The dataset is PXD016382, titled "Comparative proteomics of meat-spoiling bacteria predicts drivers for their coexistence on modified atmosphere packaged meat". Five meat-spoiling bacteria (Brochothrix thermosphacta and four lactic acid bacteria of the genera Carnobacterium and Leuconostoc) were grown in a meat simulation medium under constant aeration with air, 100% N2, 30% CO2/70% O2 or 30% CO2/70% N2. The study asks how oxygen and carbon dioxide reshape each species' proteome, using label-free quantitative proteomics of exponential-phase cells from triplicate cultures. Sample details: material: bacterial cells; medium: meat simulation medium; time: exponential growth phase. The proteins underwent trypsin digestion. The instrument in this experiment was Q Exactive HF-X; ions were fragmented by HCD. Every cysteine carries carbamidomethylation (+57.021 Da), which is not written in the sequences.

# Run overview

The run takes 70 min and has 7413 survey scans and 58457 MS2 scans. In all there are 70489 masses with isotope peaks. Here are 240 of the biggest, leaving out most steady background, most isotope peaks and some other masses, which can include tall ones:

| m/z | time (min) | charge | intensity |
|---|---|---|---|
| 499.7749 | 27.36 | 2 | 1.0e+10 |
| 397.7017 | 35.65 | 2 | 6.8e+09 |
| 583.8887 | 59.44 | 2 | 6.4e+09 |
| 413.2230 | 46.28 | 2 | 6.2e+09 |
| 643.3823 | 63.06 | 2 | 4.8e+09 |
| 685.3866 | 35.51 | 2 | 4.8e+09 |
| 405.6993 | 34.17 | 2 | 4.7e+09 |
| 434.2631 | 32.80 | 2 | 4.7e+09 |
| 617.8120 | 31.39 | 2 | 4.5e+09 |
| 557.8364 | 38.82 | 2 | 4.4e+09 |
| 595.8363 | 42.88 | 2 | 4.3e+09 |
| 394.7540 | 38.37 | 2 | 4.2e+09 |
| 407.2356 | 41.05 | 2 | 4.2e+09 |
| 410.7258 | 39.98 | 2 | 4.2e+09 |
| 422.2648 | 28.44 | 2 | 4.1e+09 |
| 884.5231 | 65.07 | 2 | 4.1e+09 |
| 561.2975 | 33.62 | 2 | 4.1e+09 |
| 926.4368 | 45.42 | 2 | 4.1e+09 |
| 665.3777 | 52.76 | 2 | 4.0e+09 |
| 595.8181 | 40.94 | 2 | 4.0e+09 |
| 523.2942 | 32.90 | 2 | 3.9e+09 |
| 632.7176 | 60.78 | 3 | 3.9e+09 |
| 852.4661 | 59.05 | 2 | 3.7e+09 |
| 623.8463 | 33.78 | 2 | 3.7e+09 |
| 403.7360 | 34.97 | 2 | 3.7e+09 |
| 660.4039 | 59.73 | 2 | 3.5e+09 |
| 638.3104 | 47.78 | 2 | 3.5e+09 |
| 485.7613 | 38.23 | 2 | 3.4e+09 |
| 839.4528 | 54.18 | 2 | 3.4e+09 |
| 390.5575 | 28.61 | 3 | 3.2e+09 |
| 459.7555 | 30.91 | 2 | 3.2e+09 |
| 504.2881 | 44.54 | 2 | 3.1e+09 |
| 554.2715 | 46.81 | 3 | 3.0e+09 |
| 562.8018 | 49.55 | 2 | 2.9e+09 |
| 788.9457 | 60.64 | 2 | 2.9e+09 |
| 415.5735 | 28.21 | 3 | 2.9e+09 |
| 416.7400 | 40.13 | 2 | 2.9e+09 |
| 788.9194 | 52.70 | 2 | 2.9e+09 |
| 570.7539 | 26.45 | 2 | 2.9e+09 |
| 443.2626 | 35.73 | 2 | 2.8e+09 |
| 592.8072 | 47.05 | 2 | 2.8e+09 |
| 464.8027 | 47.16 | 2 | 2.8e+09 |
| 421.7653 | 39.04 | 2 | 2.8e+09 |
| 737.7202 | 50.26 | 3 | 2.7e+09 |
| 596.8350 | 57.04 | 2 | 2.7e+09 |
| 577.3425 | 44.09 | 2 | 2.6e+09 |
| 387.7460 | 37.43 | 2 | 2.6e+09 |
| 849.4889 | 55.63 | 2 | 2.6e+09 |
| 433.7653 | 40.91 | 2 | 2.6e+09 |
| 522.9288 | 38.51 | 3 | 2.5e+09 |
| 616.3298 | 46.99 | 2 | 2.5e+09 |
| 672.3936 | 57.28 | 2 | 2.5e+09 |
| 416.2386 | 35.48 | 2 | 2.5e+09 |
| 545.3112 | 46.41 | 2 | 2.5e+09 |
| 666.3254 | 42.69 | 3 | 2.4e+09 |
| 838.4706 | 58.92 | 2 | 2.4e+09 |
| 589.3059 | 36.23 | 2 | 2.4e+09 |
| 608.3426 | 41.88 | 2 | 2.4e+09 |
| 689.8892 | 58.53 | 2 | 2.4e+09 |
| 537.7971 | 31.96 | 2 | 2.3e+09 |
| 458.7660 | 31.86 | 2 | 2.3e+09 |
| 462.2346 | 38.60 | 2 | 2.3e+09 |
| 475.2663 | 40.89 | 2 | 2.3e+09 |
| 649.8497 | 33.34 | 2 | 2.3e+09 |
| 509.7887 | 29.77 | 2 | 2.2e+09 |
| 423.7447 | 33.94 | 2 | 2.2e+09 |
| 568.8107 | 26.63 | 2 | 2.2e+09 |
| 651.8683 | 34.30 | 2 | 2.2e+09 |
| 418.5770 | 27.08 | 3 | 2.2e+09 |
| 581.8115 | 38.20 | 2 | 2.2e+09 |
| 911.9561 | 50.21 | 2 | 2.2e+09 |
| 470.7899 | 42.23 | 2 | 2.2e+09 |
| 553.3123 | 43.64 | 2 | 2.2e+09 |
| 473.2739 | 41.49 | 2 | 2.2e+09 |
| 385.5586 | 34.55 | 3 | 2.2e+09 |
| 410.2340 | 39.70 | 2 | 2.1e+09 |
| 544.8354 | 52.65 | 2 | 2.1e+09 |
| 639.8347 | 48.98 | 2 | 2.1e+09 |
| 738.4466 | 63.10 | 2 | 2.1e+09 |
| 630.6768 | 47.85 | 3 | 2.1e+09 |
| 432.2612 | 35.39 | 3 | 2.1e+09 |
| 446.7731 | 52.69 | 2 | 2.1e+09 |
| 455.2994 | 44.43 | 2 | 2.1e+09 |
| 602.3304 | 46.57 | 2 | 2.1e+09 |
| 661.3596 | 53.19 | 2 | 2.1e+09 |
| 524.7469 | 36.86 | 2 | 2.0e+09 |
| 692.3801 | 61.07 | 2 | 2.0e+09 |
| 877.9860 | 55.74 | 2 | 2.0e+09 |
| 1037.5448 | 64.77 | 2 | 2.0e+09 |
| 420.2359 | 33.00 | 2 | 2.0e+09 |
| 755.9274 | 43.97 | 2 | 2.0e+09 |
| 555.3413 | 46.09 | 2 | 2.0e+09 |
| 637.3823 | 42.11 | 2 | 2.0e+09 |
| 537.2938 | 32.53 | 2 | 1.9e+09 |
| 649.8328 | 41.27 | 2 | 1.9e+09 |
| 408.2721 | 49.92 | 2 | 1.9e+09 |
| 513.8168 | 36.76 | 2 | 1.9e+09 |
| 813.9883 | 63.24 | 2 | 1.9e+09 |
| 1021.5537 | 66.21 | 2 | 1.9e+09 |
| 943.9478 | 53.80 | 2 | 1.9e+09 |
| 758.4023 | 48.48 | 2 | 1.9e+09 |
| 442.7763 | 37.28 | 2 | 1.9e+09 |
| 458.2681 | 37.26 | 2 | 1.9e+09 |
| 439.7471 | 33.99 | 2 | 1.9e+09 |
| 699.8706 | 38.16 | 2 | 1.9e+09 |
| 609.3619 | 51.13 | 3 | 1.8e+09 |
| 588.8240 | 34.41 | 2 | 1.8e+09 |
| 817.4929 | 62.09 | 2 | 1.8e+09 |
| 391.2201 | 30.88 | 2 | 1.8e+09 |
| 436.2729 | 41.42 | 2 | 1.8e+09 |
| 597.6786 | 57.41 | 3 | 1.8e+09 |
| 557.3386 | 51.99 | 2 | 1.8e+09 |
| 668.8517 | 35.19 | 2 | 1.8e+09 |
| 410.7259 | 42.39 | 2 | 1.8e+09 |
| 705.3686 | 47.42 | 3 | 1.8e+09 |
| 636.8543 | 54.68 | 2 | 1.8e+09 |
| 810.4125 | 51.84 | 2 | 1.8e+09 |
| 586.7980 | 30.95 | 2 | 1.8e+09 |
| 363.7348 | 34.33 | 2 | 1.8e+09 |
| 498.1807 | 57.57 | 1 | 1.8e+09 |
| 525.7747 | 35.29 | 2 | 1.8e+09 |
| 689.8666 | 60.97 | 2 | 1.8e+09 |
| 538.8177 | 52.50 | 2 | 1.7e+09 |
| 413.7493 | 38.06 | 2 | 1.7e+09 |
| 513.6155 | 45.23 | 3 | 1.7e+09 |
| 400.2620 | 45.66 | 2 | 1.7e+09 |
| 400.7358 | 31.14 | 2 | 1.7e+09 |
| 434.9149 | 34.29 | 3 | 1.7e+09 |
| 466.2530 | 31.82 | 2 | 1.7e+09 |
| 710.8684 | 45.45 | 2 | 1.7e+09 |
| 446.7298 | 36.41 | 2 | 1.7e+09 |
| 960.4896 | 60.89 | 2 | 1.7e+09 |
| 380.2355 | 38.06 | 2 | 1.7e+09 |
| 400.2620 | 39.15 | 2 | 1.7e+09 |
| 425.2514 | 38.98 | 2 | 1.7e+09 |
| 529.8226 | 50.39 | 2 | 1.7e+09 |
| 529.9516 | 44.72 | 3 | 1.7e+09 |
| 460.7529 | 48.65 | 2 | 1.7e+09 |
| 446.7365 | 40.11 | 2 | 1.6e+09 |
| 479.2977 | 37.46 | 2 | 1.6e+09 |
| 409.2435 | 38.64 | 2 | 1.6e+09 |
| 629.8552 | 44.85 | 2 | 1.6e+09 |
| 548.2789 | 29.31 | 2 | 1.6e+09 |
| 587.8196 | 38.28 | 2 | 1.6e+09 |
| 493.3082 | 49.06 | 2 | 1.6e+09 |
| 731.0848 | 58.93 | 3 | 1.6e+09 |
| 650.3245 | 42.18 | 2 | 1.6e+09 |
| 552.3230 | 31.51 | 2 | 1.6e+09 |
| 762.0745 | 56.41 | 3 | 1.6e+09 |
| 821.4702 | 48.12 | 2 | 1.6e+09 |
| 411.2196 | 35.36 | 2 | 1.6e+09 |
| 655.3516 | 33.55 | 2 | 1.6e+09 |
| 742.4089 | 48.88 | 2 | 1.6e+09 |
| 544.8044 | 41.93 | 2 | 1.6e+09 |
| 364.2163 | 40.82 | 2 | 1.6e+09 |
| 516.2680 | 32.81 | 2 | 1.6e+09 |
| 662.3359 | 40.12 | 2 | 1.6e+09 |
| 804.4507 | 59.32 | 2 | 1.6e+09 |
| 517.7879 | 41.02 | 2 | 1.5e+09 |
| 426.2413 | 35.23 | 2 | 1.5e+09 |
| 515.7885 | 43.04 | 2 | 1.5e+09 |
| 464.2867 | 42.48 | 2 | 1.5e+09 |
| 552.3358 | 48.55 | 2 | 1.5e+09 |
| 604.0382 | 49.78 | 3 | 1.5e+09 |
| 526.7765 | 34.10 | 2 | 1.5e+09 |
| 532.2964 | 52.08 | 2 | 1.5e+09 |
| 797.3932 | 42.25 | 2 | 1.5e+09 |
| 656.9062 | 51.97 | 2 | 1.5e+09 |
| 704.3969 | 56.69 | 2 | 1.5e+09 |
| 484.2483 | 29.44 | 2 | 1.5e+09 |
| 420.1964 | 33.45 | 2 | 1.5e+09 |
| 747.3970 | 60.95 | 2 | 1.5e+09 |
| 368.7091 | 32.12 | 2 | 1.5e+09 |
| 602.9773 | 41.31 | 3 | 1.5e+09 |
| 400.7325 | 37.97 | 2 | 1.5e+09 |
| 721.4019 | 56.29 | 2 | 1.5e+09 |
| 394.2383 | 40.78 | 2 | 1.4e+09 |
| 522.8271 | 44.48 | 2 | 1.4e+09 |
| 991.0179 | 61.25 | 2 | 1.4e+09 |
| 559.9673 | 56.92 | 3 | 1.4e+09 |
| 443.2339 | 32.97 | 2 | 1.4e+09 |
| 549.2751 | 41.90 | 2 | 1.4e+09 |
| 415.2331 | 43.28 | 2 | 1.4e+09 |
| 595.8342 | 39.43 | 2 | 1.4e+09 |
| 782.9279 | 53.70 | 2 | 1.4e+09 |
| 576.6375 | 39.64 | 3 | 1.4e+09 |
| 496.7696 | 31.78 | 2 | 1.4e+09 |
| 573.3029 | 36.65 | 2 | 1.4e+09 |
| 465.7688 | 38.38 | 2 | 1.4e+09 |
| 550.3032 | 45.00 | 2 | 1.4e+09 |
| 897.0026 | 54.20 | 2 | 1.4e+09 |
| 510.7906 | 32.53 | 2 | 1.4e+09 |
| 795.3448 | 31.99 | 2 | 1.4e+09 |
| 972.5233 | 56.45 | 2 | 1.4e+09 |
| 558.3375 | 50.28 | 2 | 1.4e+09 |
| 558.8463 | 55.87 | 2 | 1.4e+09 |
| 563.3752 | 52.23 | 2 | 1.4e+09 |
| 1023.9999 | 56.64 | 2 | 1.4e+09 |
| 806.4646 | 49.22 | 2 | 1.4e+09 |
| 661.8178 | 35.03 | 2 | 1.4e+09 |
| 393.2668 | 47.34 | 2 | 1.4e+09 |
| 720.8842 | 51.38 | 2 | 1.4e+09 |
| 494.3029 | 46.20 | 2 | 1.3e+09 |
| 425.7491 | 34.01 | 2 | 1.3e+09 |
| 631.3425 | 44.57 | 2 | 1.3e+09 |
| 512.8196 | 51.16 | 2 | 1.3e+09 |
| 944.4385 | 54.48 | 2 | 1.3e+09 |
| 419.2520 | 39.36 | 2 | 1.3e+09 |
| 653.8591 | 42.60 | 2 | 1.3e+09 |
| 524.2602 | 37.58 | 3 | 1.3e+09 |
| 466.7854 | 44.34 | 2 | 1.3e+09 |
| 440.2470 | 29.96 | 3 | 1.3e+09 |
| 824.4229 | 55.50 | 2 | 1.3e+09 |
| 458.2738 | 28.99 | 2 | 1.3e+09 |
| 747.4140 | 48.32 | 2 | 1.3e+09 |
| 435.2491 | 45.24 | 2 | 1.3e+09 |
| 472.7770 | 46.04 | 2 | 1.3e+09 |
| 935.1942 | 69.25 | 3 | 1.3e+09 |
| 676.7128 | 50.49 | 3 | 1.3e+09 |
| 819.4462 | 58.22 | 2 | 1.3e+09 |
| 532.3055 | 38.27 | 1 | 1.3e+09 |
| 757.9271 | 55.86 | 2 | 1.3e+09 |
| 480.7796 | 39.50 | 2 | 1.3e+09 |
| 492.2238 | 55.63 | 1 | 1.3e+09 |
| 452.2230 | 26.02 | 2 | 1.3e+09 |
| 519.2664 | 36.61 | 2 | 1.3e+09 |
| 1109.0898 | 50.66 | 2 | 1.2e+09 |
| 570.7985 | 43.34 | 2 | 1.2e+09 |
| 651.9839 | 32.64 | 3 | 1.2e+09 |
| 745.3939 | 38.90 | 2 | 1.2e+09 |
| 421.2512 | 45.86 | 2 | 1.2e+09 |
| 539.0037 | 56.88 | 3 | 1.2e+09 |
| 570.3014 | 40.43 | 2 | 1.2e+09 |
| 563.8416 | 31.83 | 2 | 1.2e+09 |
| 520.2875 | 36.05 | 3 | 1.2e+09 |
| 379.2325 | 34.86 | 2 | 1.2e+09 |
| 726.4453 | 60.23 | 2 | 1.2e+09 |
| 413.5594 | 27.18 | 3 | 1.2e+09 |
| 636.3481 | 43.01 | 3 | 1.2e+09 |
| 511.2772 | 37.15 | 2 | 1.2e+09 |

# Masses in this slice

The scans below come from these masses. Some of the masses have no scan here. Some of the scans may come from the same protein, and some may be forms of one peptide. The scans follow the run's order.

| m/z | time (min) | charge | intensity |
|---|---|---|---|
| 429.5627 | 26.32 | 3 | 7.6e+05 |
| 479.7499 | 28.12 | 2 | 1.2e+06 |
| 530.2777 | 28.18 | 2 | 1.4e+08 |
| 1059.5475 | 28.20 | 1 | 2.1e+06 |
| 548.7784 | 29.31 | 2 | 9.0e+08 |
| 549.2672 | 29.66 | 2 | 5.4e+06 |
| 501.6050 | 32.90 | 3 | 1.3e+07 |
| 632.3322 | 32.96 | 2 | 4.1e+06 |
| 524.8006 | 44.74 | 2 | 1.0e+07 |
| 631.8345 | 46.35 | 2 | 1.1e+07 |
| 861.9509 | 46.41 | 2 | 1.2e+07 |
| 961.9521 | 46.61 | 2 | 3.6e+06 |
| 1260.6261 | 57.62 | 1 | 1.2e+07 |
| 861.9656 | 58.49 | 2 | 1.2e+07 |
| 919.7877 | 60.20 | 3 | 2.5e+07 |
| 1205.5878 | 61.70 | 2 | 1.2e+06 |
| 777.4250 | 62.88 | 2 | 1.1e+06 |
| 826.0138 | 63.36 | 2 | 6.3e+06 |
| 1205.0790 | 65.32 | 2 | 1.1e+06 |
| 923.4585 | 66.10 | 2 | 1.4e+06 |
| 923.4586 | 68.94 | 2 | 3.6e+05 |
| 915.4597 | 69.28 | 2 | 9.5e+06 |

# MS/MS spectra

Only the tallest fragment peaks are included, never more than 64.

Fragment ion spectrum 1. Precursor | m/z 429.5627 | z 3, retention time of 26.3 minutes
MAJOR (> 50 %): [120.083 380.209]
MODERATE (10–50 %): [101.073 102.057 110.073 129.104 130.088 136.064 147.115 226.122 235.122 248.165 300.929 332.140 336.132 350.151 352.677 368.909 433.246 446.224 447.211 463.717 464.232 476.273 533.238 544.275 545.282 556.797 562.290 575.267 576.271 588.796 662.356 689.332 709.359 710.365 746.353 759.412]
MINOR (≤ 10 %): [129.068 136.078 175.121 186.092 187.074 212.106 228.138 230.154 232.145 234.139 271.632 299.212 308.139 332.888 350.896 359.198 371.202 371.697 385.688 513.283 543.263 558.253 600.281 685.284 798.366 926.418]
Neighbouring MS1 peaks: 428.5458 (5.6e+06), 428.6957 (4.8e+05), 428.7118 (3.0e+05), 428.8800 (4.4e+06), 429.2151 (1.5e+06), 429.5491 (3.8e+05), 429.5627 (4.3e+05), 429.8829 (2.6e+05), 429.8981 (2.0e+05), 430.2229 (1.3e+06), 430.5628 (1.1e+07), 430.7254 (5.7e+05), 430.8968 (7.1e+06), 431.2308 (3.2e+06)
Assignment: ES[Dehydrated]HPHDIQITK
Reliability: tentative, 45%
Other candidates: E[Dehydrated]SHPHDIQITK - speculative, 35%; something else - speculative, 20%
From: Inosine-5'-monophosphate dehydrogenase (guaB, A0A1D2KFH5)
Marked peaks under the best match:
* 147.115 = y1
* 248.165 = y2
* 476.273 = y8(2+)
* 336.132 = b3
* 685.284 = b6
* 798.366 = b7
* 926.418 = b8
* 463.717 = b8(2+)
* 129.104 = y1-18
* 130.088 = y1-17
* 230.154 = y2-18
* 102.057 = a1
* 308.139 = a3
* 101.073 = immonium Q
* 110.073 = immonium H

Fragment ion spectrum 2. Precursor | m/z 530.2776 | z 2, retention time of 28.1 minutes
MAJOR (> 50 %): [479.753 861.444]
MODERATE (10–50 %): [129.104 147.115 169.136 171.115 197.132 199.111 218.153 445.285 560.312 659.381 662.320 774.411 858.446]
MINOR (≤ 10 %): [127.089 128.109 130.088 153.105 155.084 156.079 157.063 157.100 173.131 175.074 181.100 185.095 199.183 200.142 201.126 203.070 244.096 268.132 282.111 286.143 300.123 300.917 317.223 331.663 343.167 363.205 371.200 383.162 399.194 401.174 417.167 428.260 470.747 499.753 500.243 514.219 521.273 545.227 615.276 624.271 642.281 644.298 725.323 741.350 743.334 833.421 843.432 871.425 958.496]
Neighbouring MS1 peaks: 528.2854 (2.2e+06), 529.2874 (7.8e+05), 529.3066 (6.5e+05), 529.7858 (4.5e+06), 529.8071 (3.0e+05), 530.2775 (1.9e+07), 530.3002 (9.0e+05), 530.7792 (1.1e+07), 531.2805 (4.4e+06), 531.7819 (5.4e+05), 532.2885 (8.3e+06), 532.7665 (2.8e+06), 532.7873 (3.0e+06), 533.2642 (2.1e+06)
Assignment: TPSDVDQVAK
Reliability: firm, 99%
Other candidates: none
From: Cell division protein FtsX (ftsX, A0A2X0RF48)
Marked peaks:
* 147.115 = y1
* 218.153 = y2
* 317.223 = y3
* 445.285 = y4
* 560.312 = y5
* 659.381 = y6
* 774.411 = y7
* 861.444 = y8
* 958.496 = y9
* 479.753 = y9(2+)
* 199.111 = b2
* 286.143 = b3
* 401.174 = b4
* 500.243 = b5
* 615.276 = b6
* 743.334 = b7
* 129.104 = y1-18
* 130.088 = y1-17
* 200.142 = y2-18
* 201.126 = y2-17
* 428.260 = y4-17
* 843.432 = y8-18
* 470.747 = y9-18(2+)
* 181.100 = b2-18
* 268.132 = b3-18
* 383.162 = b4-18
* 725.323 = b7-18
* 171.115 = a2
* 521.273 = p-18(2+)
* 157.100 = PS-28 internal
* 175.074 = SD-28 internal
* 185.095 = PS internal
* 203.070 = SD internal
* 244.096 = DQ internal
* 282.111 = PSD-18 internal
* 300.123 = PSD internal
* 343.167 = VDQ internal
* 399.194 = PSDV internal
* 417.167 = SDVD internal
* 514.219 = PSDVD internal
* 642.281 = PSDVDQ internal

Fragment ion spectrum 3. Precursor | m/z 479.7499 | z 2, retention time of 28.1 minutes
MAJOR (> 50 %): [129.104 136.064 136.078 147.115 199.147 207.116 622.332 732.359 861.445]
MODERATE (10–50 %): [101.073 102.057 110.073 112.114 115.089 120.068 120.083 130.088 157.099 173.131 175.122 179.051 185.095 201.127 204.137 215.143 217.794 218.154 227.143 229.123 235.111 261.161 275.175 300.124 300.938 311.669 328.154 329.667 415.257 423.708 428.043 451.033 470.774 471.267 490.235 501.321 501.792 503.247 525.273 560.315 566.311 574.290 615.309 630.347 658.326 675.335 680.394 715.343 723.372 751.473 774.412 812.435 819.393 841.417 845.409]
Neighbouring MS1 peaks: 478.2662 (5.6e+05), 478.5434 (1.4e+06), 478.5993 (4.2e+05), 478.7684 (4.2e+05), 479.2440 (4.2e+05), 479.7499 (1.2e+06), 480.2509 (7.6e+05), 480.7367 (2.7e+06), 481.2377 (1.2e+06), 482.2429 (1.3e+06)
Compared with scan 2, this peptide measures about 101.06 Da lighter. Shared peaks include scan 2's y1, y2, y5, y7 and y8. Moved by the same mass: that scan's b3 to 185.095 (b2 here), b4 to 300.124 (b3 here).
Assignment: PSDVDQVAK
Reliability: firm, 99%
Other candidates: none
From: Cell division protein FtsX (ftsX, A0A2X0RF48)
Marked peaks:
* 147.115 = y1
* 218.154 = y2
* 560.315 = y5
* 774.412 = y7
* 861.445 = y8
* 185.095 = b2
* 300.124 = b3
* 129.104 = y1-18
* 130.088 = y1-17
* 201.127 = y2-17
* 157.099 = a2
* 101.073 = immonium Q

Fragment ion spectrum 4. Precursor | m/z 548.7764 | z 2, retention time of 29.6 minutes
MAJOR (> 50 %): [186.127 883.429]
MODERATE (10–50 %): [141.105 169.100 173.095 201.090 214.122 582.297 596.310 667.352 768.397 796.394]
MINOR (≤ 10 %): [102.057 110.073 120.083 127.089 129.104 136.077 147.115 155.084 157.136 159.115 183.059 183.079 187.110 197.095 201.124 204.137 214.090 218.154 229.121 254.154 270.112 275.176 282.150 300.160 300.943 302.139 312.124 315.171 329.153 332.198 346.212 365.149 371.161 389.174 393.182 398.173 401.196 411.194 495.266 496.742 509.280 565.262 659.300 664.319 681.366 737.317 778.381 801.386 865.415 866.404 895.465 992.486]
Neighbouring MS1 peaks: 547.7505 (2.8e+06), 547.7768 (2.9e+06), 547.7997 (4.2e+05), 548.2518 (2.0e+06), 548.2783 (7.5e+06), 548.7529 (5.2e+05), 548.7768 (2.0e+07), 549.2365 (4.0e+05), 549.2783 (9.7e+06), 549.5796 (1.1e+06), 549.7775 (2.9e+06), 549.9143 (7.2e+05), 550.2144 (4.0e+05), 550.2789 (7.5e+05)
Assignment: NVDSVSYNAK
Reliability: firm, 99%
Other candidates: none
From: Cell division protein FtsX (ftsX, A0A2X0RF48)
Marked peaks:
* 147.115 = y1
* 218.154 = y2
* 332.198 = y3
* 495.266 = y4
* 582.297 = y5
* 681.366 = y6
* 768.397 = y7
* 883.429 = y8
* 214.122 = b2
* 329.153 = b3
* 129.104 = y1-18
* 201.124 = y2-17
* 315.171 = y3-17
* 865.415 = y8-18
* 866.404 = y8-17
* 197.095 = b2-17
* 312.124 = b3-17
* 398.173 = b4-18
* 186.127 = a2
* 159.115 = SV-28 internal
* 169.100 = SV-18 internal
* 187.110 = SV internal
* 302.139 = VDS internal
* 365.149 = SYN internal
* 389.174 = DSVS internal
* 136.077 = immonium Y
Probable co-eluting peptide: EAVEASYAAGK [z=2] - b2 201.090, y2 204.137, y3 275.176, b3 300.160, y4 346.212, y5 509.280, y6 596.310, y7 667.352, y8 796.394, y9 895.465

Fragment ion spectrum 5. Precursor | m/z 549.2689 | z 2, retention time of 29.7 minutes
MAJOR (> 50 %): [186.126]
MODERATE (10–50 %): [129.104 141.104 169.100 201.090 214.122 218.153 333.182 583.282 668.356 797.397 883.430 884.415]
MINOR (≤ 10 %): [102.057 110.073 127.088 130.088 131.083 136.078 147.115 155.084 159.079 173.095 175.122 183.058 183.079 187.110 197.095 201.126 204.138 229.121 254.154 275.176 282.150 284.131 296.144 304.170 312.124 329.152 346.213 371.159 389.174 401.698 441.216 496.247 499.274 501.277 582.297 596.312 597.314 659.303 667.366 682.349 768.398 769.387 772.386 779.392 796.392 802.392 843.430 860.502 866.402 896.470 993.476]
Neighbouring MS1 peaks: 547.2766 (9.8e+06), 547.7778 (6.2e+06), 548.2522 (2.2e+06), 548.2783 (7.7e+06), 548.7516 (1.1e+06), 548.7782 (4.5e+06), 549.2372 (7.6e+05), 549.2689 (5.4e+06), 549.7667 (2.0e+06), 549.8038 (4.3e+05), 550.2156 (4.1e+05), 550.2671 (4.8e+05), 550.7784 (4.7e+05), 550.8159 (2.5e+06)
Relative to scan 4, this peptide measures about 0.99 Da heavier. Recurring here: that scan's b2, b3, y1 and y2. Moved by the same mass: scan 4's y3 to 333.182, y4 to 496.247, y5 to 583.282, y6 to 682.349, y7 to 769.387.
Assignment: NVDSVSYN[Deamidated]AK
Reliability: firm, 99%
Other candidates: none
From: Cell division protein FtsX (ftsX, A0A2X0RF48)
Marked peaks:
* 147.115 = y1
* 218.153 = y2
* 333.182 = y3
* 496.247 = y4
* 583.282 = y5
* 682.349 = y6
* 769.387 = y7
* 884.415 = y8
* 214.122 = b2
* 329.152 = b3
* 129.104 = y1-18
* 130.088 = y1-17
* 201.126 = y2-17
* 866.402 = y8-18
* 197.095 = b2-17
* 312.124 = b3-17
* 186.126 = a2
* 169.100 = SV-18 internal
* 187.110 = SV internal
* 389.174 = DSVS internal
* 136.078 = immonium Y

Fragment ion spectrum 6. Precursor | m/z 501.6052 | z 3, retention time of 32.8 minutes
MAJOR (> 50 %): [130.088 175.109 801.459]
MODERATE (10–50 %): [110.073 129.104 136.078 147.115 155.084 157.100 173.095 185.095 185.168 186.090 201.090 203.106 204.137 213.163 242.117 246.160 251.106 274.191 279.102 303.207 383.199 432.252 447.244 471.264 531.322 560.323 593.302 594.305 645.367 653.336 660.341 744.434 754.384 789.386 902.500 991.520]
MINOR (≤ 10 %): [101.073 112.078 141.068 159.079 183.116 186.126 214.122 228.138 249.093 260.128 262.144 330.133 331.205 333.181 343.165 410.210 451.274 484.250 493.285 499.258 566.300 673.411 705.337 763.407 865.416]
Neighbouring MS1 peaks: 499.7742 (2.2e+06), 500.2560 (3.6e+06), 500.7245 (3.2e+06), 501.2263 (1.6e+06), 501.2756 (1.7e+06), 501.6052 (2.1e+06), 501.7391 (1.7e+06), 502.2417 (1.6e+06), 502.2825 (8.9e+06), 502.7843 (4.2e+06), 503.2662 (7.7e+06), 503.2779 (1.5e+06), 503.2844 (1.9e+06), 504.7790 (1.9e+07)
Assignment: INANVDLSANKTDK
Reliability: good, 90%
Other candidates: none
From: Cell division protein FtsX (ftsX, A0A2X0RF48)
Marked peaks:
* 147.115 = y1
* 262.144 = y2
* 763.407 = y7
* 991.520 = y9
* 228.138 = b2
* 129.104 = y1-18
* 130.088 = y1-17
* 173.095 = y3-18(2+)
* 594.305 = y11-17(2+)

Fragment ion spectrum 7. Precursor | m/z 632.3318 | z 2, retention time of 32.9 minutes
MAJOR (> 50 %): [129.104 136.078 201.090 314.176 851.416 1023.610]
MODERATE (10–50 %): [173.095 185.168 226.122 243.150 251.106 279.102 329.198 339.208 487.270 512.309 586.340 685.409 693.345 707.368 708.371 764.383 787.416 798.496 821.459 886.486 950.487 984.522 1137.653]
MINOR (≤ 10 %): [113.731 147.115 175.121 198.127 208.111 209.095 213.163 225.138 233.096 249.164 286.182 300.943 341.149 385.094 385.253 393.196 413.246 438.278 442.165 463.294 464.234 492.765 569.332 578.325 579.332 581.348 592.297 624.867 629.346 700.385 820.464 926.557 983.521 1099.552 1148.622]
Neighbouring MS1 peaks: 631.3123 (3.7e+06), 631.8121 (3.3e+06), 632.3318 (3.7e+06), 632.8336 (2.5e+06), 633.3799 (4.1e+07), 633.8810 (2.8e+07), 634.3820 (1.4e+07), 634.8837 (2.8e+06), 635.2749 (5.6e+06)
Assignment: AEIVSATQAAM[Oxidation]R
Reliability: firm, 99%
Other candidates: none
From: Isoprenyl transferase (CNY62_12635, A0A1D2LV28)
Marked peaks:
* 175.121 = y1
* 393.196 = y3
* 464.234 = y4
* 592.297 = y5
* 693.345 = y6
* 764.383 = y7
* 851.416 = y8
* 950.487 = y9
* 201.090 = b2
* 314.176 = b3
* 413.246 = b4
* 329.198 = y3-64
* 629.346 = y6-64
* 700.385 = y7-64
* 787.416 = y8-64
* 886.486 = y9-64
* 173.095 = a2
* 286.182 = a3
* 385.253 = a4
Probable co-eluting peptide: YDYLEDTSKK [z=2] - y1 147.115, b2 279.102, b3 442.165, y4 463.294, y5 578.325, y6 707.368, y8 983.521

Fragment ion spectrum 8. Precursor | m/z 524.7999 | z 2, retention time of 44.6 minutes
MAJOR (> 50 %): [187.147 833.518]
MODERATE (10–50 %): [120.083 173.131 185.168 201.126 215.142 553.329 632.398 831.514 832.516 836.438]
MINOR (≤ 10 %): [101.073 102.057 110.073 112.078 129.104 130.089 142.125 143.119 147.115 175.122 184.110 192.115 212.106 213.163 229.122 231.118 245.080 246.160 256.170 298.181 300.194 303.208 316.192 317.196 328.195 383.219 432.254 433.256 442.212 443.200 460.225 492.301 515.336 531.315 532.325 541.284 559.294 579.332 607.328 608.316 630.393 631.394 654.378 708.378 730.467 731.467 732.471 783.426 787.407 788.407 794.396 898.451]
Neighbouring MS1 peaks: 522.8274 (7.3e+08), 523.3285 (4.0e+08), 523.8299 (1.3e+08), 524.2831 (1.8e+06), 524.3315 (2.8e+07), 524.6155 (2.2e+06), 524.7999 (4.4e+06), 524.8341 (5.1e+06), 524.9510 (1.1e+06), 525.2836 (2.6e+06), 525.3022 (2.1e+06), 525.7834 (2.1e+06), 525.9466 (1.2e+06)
Assignment: LVGATN[Deamidated]GFIR
Reliability: fair, 75%
Other candidates: something else - speculative, 25%
From: Cell division protein FtsX (ftsX, A0A2X0RF48), if the peptide is right
Marked peaks:
* 175.122 = y1
* 492.301 = y4
* 607.328 = y5
* 708.378 = y6
* 836.438 = y8
* 213.163 = b2
* 185.168 = a2
* 120.083 = immonium F

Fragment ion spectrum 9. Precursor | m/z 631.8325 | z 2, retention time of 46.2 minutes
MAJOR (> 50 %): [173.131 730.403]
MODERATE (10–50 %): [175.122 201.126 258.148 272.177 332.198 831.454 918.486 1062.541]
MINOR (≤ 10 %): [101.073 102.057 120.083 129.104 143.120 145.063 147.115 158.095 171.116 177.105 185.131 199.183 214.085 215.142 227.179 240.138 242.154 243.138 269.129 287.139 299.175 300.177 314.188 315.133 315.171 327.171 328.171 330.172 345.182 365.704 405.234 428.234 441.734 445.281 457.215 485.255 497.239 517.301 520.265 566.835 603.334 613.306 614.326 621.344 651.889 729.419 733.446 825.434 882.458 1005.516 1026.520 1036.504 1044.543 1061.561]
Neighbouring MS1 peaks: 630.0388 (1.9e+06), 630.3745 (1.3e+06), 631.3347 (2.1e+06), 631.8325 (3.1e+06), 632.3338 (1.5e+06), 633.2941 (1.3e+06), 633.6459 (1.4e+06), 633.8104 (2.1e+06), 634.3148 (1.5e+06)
Assignment: unidentified

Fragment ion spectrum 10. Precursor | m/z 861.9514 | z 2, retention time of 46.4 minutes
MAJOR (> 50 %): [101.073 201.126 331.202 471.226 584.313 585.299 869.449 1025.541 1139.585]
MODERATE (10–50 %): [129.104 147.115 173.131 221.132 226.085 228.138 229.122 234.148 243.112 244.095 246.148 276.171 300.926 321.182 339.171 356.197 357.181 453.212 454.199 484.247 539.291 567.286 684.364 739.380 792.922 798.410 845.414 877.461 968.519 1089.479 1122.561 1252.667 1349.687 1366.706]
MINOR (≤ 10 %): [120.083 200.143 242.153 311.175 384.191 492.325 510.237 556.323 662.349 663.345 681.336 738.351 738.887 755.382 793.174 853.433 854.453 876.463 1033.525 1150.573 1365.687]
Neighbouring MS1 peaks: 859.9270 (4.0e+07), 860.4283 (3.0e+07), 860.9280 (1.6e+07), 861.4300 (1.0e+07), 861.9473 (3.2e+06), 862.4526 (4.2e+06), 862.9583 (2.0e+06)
Assignment: DLQNLNGVANVTYSSK
Reliability: firm, 99%
Other candidates: none
From: Cell division protein FtsX (ftsX, A0A2X0RF48)
Marked peaks:
* 147.115 = y1
* 234.148 = y2
* 321.182 = y3
* 484.247 = y4
* 585.299 = y5
* 684.364 = y6
* 798.410 = y7
* 869.449 = y8
* 968.519 = y9
* 1025.541 = y10
* 1139.585 = y11
* 1252.667 = y12
* 1366.706 = y13
* 229.122 = b2
* 357.181 = b3
* 471.226 = b4
* 584.313 = b5
* 755.382 = b7
* 854.453 = b8
* 129.104 = y1-18
* 1122.561 = y11-17
* 1349.687 = y13-17
* 738.887 = y14-18(2+)
* 739.380 = y14-17(2+)
* 339.171 = b3-18
* 453.212 = b4-18
* 454.199 = b4-17
* 567.286 = b5-17
* 681.336 = b6-17
* 738.351 = b7-17
* 201.126 = a2
* 853.433 = p-17(2+)
* 200.143 = NL-28 internal
* 228.138 = NL internal
* 242.153 = LQ internal
* 243.112 = QN internal
* 356.197 = LQN internal
* 101.073 = immonium Q

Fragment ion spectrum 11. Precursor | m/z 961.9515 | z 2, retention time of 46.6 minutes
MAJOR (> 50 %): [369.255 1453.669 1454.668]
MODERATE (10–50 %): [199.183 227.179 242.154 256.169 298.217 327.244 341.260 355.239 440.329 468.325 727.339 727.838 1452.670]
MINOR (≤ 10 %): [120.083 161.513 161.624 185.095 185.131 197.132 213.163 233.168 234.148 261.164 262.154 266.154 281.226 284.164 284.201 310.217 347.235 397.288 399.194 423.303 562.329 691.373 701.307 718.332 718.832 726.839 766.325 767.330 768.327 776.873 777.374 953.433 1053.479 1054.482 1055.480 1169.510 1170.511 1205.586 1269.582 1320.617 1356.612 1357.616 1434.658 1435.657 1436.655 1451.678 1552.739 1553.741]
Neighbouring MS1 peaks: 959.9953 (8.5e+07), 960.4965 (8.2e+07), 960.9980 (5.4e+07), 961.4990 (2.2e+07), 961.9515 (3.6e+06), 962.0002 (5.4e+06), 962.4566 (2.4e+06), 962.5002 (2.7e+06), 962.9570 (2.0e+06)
Assignment: LFNNNN[Deamidated]GNDDIESQLSK
Reliability: good, 90%
Other candidates: none
From: Isoprenyl transferase (CNY62_12635, A0A1D2LV28)
Marked peaks:
* 234.148 = y2
* 347.235 = y3
* 562.329 = y5
* 691.373 = y6
* 1205.586 = y11
* 1320.617 = y12
* 1434.658 = y13
* 261.164 = b2
* 718.332 = b6
* 701.307 = b6-17
* 233.168 = a2
* 953.433 = p-17(2+)
* 120.083 = immonium F
* 1435.657 = y13+i
* 1436.655 = y13+2i

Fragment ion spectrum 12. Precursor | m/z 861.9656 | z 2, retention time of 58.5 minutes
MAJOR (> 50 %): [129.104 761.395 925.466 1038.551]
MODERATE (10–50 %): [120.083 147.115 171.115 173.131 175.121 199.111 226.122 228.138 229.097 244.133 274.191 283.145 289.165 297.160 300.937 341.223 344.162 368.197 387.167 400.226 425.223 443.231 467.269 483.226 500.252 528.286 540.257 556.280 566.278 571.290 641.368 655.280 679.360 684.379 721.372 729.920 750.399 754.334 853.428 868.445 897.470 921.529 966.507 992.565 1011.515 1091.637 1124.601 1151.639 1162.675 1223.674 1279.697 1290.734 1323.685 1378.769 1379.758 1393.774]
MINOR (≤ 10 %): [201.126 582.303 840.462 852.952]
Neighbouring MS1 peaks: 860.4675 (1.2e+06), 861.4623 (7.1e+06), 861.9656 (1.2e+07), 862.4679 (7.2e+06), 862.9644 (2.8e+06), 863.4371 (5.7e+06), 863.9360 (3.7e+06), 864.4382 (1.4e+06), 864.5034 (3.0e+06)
Assignment: NNTGLVLNFALNYGGR
Reliability: firm, 99%
Other candidates: none
From: Isoprenyl transferase (CNY62_12635, A0A1D2LV28)
Marked peaks:
* 175.121 = y1
* 289.165 = y3
* 566.278 = y5
* 679.360 = y6
* 750.399 = y7
* 897.470 = y8
* 1011.515 = y9
* 1124.601 = y10
* 1223.674 = y11
* 1393.774 = y13
* 229.097 = b2
* 387.167 = b4
* 500.252 = b5
* 483.226 = b5-17
* 852.952 = p-18(2+)
* 120.083 = immonium F
Probable co-eluting peptide: SLPTGSNVLVVDDFMK [z=2] - y1 147.115, b2 201.126, y4 540.257, y5 655.280, y7 853.428, y8 966.507, y12 1323.685

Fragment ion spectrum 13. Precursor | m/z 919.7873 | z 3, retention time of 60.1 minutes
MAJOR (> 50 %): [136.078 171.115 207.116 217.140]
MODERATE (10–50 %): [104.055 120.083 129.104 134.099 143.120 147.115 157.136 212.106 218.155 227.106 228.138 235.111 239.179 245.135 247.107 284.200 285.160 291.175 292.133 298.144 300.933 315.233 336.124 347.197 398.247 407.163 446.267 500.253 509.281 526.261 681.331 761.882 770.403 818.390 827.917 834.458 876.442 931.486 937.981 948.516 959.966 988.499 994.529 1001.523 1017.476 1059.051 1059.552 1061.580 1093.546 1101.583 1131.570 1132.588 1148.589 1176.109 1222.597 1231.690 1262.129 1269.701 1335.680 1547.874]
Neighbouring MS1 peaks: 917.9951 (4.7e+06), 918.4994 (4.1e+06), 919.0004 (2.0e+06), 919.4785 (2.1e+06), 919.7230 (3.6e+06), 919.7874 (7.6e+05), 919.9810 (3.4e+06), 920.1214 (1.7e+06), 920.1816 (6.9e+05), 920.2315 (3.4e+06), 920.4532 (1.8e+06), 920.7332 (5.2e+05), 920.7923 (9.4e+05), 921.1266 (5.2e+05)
Assignment: AYGDSFELFEQSNPLHDVYVVEAK
Reliability: good, 90%
Other candidates: none
From: Cell division protein FtsX (ftsX, A0A2X0RF48)
Marked peaks:
* 147.115 = y1
* 218.155 = y2
* 347.197 = y3
* 446.267 = y4
* 1269.701 = y11
* 937.981 = y16(2+)
* 994.529 = y17(2+)
* 1059.051 = y18(2+)
* 1132.588 = y19(2+)
* 1176.109 = y20(2+)
* 1262.129 = y22(2+)
* 235.111 = b2
* 292.133 = b3
* 407.163 = b4
* 129.104 = y1-18
* 207.116 = a2
* 336.124 = YGD internal
* 120.083 = immonium F
* 136.078 = immonium Y
* 1059.552 = y18(2+)+i

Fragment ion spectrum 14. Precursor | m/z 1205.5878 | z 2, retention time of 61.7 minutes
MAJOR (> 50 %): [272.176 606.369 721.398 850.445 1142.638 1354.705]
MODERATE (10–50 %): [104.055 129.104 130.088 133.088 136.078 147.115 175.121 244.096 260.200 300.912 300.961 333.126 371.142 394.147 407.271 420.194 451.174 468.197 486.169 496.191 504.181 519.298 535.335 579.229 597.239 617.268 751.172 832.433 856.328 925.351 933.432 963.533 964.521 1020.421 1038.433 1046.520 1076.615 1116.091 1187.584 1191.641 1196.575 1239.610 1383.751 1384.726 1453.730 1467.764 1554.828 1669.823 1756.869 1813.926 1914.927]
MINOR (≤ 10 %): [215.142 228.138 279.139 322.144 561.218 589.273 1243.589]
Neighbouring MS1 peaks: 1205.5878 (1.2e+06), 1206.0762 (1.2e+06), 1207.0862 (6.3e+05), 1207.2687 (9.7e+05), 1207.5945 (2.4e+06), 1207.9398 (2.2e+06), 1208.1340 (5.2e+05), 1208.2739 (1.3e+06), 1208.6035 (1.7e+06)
Assignment: SGMGYTGSDSIYDLIEN[Deamidated]AQFIK
Reliability: good, 90%
Other candidates: none
From: Inosine-5'-monophosphate dehydrogenase (guaB, A0A1D2KFH5)
Marked peaks:
* 147.115 = y1
* 260.200 = y2
* 407.271 = y3
* 535.335 = y4
* 606.369 = y5
* 721.398 = y6
* 850.445 = y7
* 963.533 = y8
* 1076.615 = y9
* 1191.641 = y10
* 1354.705 = y11
* 1554.828 = y13
* 1756.869 = y15
* 1813.926 = y16
* 1914.927 = y17
* 333.126 = b4
* 496.191 = b5
* 597.239 = b6
* 856.328 = b9
* 129.104 = y1-18
* 130.088 = y1-17
* 832.433 = y7-18
* 579.229 = b6-18
* 925.351 = b10-18
* 1038.433 = b11-18
* 468.197 = a5
* 1196.575 = p-18(2+)
* 322.144 = GYT internal
* 104.055 = immonium M
* 136.078 = immonium Y

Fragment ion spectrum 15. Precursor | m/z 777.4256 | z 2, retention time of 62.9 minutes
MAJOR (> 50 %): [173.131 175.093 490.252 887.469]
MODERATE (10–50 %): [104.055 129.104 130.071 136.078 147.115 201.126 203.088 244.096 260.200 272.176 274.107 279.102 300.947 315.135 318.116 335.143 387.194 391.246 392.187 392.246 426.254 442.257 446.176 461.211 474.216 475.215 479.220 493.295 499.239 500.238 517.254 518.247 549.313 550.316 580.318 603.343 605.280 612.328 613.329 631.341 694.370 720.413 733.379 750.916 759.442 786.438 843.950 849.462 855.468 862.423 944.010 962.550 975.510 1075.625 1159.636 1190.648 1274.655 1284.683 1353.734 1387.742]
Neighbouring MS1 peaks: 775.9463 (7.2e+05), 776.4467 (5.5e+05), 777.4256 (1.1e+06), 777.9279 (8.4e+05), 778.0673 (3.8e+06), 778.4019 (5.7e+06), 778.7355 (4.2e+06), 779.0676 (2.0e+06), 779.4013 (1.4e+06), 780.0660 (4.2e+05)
Assignment: SIYDLIENAQFIK
Reliability: firm, 99%
Other candidates: none
From: Inosine-5'-monophosphate dehydrogenase (guaB, A0A1D2KFH5)
Marked peaks:
* 147.115 = y1
* 260.200 = y2
* 720.413 = y6
* 849.462 = y7
* 962.550 = y8
* 1075.625 = y9
* 1190.648 = y10
* 1353.734 = y11
* 201.126 = b2
* 479.220 = b4
* 129.104 = y1-18
* 461.211 = b4-18
* 173.131 = a2
* 136.078 = immonium Y

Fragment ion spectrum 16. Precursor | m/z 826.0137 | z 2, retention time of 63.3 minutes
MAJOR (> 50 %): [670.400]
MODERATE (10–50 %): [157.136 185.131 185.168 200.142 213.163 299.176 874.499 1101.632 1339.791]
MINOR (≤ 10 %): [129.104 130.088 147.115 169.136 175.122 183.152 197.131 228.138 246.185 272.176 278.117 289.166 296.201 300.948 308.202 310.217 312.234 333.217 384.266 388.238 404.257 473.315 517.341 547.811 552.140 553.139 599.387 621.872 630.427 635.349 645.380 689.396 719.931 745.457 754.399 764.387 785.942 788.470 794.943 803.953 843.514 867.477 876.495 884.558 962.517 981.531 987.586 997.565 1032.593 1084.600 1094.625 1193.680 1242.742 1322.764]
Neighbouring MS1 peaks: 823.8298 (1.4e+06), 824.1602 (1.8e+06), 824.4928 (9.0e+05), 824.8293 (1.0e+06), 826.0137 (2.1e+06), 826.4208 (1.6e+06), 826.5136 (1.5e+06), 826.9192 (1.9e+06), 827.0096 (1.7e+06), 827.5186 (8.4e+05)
Assignment: IVVPPLGNQFINLVK
Reliability: firm, 99%
Other candidates: none
From: Amino acid ABC transporter permease (glnM, A0A1D2LU45)
Marked peaks:
* 147.115 = y1
* 246.185 = y2
* 473.315 = y4
* 1032.593 = y9
* 1242.742 = y11
* 621.872 = y11(2+)
* 1339.791 = y12
* 670.400 = y12(2+)
* 719.931 = y13(2+)
* 213.163 = b2
* 312.234 = b3
* 129.104 = y1-18
* 130.088 = y1-17
* 1322.764 = y12-17
* 185.168 = a2
* 169.136 = VP-28 internal
* 197.131 = VP internal
* 200.142 = IN-28 internal
* 228.138 = IN internal
* 296.201 = VVP internal
* 308.202 = PPL internal

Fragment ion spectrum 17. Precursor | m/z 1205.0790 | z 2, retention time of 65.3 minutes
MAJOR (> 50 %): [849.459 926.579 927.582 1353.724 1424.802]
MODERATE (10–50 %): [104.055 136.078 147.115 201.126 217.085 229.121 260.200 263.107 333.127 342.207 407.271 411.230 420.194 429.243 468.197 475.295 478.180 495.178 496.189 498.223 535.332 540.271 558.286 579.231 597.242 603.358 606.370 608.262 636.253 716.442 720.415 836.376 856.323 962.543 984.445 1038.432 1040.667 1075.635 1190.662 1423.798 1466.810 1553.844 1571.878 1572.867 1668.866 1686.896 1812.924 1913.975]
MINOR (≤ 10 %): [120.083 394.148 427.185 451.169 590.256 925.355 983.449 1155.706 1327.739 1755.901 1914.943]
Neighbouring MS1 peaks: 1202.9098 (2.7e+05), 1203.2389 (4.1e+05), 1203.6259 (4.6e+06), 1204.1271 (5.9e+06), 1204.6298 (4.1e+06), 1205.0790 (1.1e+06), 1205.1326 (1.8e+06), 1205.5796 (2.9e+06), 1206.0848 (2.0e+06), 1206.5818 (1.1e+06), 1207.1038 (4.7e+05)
Compared with scan 14, this peptide measures about 1.02 Da lighter. Recurring here: scan 14's b5, b6, b9, y1, y2, y3, y4 and y5. Moved by the same mass: scan 14's y16 to 1812.924.
Assignment: SGMGYTGSDSIYDLIENAQFIK
Reliability: good, 90%
Other candidates: none
From: Inosine-5'-monophosphate dehydrogenase (guaB, A0A1D2KFH5)
Marked peaks:
* 147.115 = y1
* 260.200 = y2
* 407.271 = y3
* 535.332 = y4
* 606.370 = y5
* 720.415 = y6
* 849.459 = y7
* 962.543 = y8
* 1075.635 = y9
* 1190.662 = y10
* 1353.724 = y11
* 1466.810 = y12
* 1553.844 = y13
* 1668.866 = y14
* 1755.901 = y15
* 1812.924 = y16
* 1913.975 = y17
* 333.127 = b4
* 496.189 = b5
* 597.242 = b6
* 856.323 = b9
* 478.180 = b5-18
* 579.231 = b6-18
* 636.253 = b7-18
* 925.355 = b10-18
* 1038.432 = b11-18
* 468.197 = a5
* 201.126 = SI internal
* 104.055 = immonium M
* 120.083 = immonium F
* 136.078 = immonium Y
Probable co-eluting peptide: DLLSEYDFPGDDIPIIQGSALK [z=2] - b2 229.121, b3 342.207, b4 429.243, y5 475.295, b5 558.286, y6 603.358, y7 716.442, b7 836.376, y9 926.579, b8 983.449, y14 1423.798

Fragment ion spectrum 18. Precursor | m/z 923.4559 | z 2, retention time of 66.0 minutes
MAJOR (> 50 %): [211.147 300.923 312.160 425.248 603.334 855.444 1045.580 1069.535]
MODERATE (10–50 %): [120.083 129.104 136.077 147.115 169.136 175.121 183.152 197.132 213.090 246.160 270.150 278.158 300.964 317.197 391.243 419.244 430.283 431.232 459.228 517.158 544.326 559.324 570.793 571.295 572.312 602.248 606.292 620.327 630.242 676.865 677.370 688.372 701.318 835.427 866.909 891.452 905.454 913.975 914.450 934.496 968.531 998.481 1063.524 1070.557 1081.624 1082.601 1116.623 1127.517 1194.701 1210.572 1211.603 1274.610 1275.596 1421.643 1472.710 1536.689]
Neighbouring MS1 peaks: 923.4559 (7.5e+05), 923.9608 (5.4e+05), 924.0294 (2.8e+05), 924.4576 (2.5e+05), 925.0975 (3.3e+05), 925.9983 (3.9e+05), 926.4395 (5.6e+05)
Assignment: LPVDFFETFM[Oxidation]PDLMK
Reliability: firm, 99%
Other candidates: none
From: Isoprenyl transferase (CNY62_12635, A0A1D2LV28)
Marked peaks:
* 147.115 = y1
* 278.158 = y2
* 391.243 = y3
* 603.334 = y5
* 998.481 = y8
* 1127.517 = y9
* 1274.610 = y10
* 1421.643 = y11
* 1536.689 = y12
* 866.909 = y14(2+)
* 211.147 = b2
* 425.248 = b4
* 572.312 = b5
* 129.104 = y1-18
* 1063.524 = y9-64
* 183.152 = a2
* 891.452 = p-64(2+)
* 914.450 = p-18(2+)
* 312.160 = PVD internal
* 459.228 = PVDF internal
* 120.083 = immonium F

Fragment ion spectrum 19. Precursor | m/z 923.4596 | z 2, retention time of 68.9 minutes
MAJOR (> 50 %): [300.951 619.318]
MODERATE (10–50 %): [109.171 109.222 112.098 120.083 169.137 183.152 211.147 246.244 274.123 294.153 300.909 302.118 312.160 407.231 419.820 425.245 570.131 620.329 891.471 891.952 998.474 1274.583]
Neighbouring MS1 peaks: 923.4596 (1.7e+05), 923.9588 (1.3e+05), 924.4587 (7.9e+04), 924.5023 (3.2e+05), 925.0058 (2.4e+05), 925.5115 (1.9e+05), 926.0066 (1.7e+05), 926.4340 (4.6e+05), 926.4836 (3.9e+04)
Same precursor as scan 18, but 3 min later. A modification may sit on another residue here, which would move the fragments between the two sites. The peaks in common include that scan's b2, b4, y8 and y10.
Assignment: LPVDFFETFMPDLM[Oxidation]K
Reliability: firm, 99%
Other candidates: none
From: Isoprenyl transferase (CNY62_12635, A0A1D2LV28)
Marked peaks:
* 294.153 = y2
* 407.231 = y3
* 619.318 = y5
* 998.474 = y8
* 1274.583 = y10
* 211.147 = b2
* 425.245 = b4
* 183.152 = a2
* 312.160 = PVD internal
* 120.083 = immonium F

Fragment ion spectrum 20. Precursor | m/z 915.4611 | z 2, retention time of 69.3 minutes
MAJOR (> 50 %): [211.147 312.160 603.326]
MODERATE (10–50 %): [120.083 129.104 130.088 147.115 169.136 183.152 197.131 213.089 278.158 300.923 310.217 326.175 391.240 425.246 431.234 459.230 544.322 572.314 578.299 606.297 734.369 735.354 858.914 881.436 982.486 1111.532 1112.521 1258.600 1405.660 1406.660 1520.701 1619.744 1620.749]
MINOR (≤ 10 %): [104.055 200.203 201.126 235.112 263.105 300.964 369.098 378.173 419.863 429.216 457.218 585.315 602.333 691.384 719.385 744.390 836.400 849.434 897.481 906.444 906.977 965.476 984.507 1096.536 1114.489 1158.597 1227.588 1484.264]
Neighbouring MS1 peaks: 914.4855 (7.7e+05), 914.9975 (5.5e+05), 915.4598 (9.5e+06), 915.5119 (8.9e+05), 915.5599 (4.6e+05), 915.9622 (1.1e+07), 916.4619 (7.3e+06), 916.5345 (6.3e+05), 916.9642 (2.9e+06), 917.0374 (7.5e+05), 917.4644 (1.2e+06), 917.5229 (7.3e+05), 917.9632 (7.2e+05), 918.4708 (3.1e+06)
Against scan 18, this peptide measures about 15.99 Da lighter. The peaks in common include that scan's b2, b4, b5, y1, y2, y3 and y5. Moved by the same mass: scan 18's y8 to 982.486, y9 to 1111.532, y10 to 1258.600, y11 to 1405.660, y12 to 1520.701.
Assignment: LPVDFFETFMPDLMK
Reliability: firm, 99%
Other candidates: none
From: Isoprenyl transferase (CNY62_12635, A0A1D2LV28)
Marked peaks:
* 147.115 = y1
* 278.158 = y2
* 391.240 = y3
* 603.326 = y5
* 734.369 = y6
* 881.436 = y7
* 982.486 = y8
* 1111.532 = y9
* 1258.600 = y10
* 1405.660 = y11
* 1520.701 = y12
* 858.914 = y14(2+)
* 211.147 = b2
* 310.217 = b3
* 425.246 = b4
* 572.314 = b5
* 719.385 = b6
* 1096.536 = b9
* 1227.588 = b10
* 129.104 = y1-18
* 130.088 = y1-17
* 585.315 = y5-18
* 183.152 = a2
* 544.322 = a5
* 906.444 = p-18(2+)
* 169.136 = PV-28 internal
* 197.131 = PV internal
* 213.089 = PD internal
* 235.112 = DF-28 internal
* 263.105 = DF internal
* 312.160 = PVD internal
* 326.175 = PDL internal
* 378.173 = FET internal
* 457.218 = MPDL internal
* 459.230 = PVDF internal
* 606.297 = PVDFF internal
* 104.055 = immonium M
* 120.083 = immonium F
* 1406.660 = y11+i

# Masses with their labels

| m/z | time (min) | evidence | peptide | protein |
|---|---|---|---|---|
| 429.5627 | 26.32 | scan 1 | ES[Dehydrated]HPHDIQITK (site uncertain) | guaB |
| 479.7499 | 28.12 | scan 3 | PSDVDQVAK | ftsX |
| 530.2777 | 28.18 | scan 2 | TPSDVDQVAK | ftsX |
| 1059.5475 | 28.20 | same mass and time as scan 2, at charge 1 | TPSDVDQVAK | ftsX |
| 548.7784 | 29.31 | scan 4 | NVDSVSYNAK | ftsX |
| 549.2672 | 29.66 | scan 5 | NVDSVSYN[Deamidated]AK | ftsX |
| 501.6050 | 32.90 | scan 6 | INANVDLSANKTDK | ftsX |
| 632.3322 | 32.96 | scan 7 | AEIVSATQAAM[Oxidation]R | Isoprenyl transferase (A0A1D2LV28) |
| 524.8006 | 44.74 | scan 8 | LVGATN[Deamidated]GFIR (uncertain) | ftsX, if the peptide is right |
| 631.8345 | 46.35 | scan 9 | not assigned | - |
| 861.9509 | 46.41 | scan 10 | DLQNLNGVANVTYSSK | ftsX |
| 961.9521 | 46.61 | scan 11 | LFNNNN[Deamidated]GNDDIESQLSK | Isoprenyl transferase (A0A1D2LV28) |
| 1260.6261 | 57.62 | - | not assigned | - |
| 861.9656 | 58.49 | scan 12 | NNTGLVLNFALNYGGR | Isoprenyl transferase (A0A1D2LV28) |
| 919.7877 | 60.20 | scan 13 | AYGDSFELFEQSNPLHDVYVVEAK | ftsX |
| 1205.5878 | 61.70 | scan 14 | SGMGYTGSDSIYDLIEN[Deamidated]AQFIK | guaB |
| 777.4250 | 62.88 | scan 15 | SIYDLIENAQFIK | guaB |
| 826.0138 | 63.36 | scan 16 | IVVPPLGNQFINLVK | glnM |
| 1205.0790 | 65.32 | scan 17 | SGMGYTGSDSIYDLIENAQFIK | guaB |
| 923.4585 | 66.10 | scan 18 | LPVDFFETFM[Oxidation]PDLMK | Isoprenyl transferase (A0A1D2LV28) |
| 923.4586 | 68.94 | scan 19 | LPVDFFETFMPDLM[Oxidation]K | Isoprenyl transferase (A0A1D2LV28) |
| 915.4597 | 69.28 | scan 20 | LPVDFFETFMPDLMK | Isoprenyl transferase (A0A1D2LV28) |

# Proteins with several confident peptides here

- Scans 1, 14, 15 and 17: 3 peptides of Inosine-5'-monophosphate dehydrogenase (guaB, A0A1D2KFH5). These scans cover residues 443-464 and 472-482 of its 491 residues.
- Scans 2, 3, 4, 5, 6, 10 and 13: 6 peptides of Cell division protein FtsX (ftsX, A0A2X0RF48). These scans cover residues 63-76, 82-97, 107-140 and 147-156 of its 296 residues. Scan 8 may belong here too.
- Scans 7, 11, 12, 18, 19 and 20: 4 peptides of Isoprenyl transferase (CNY62_12635, A0A1D2LV28). These scans cover residues 5-21, 95-109 and 140-167 of its 255 residues.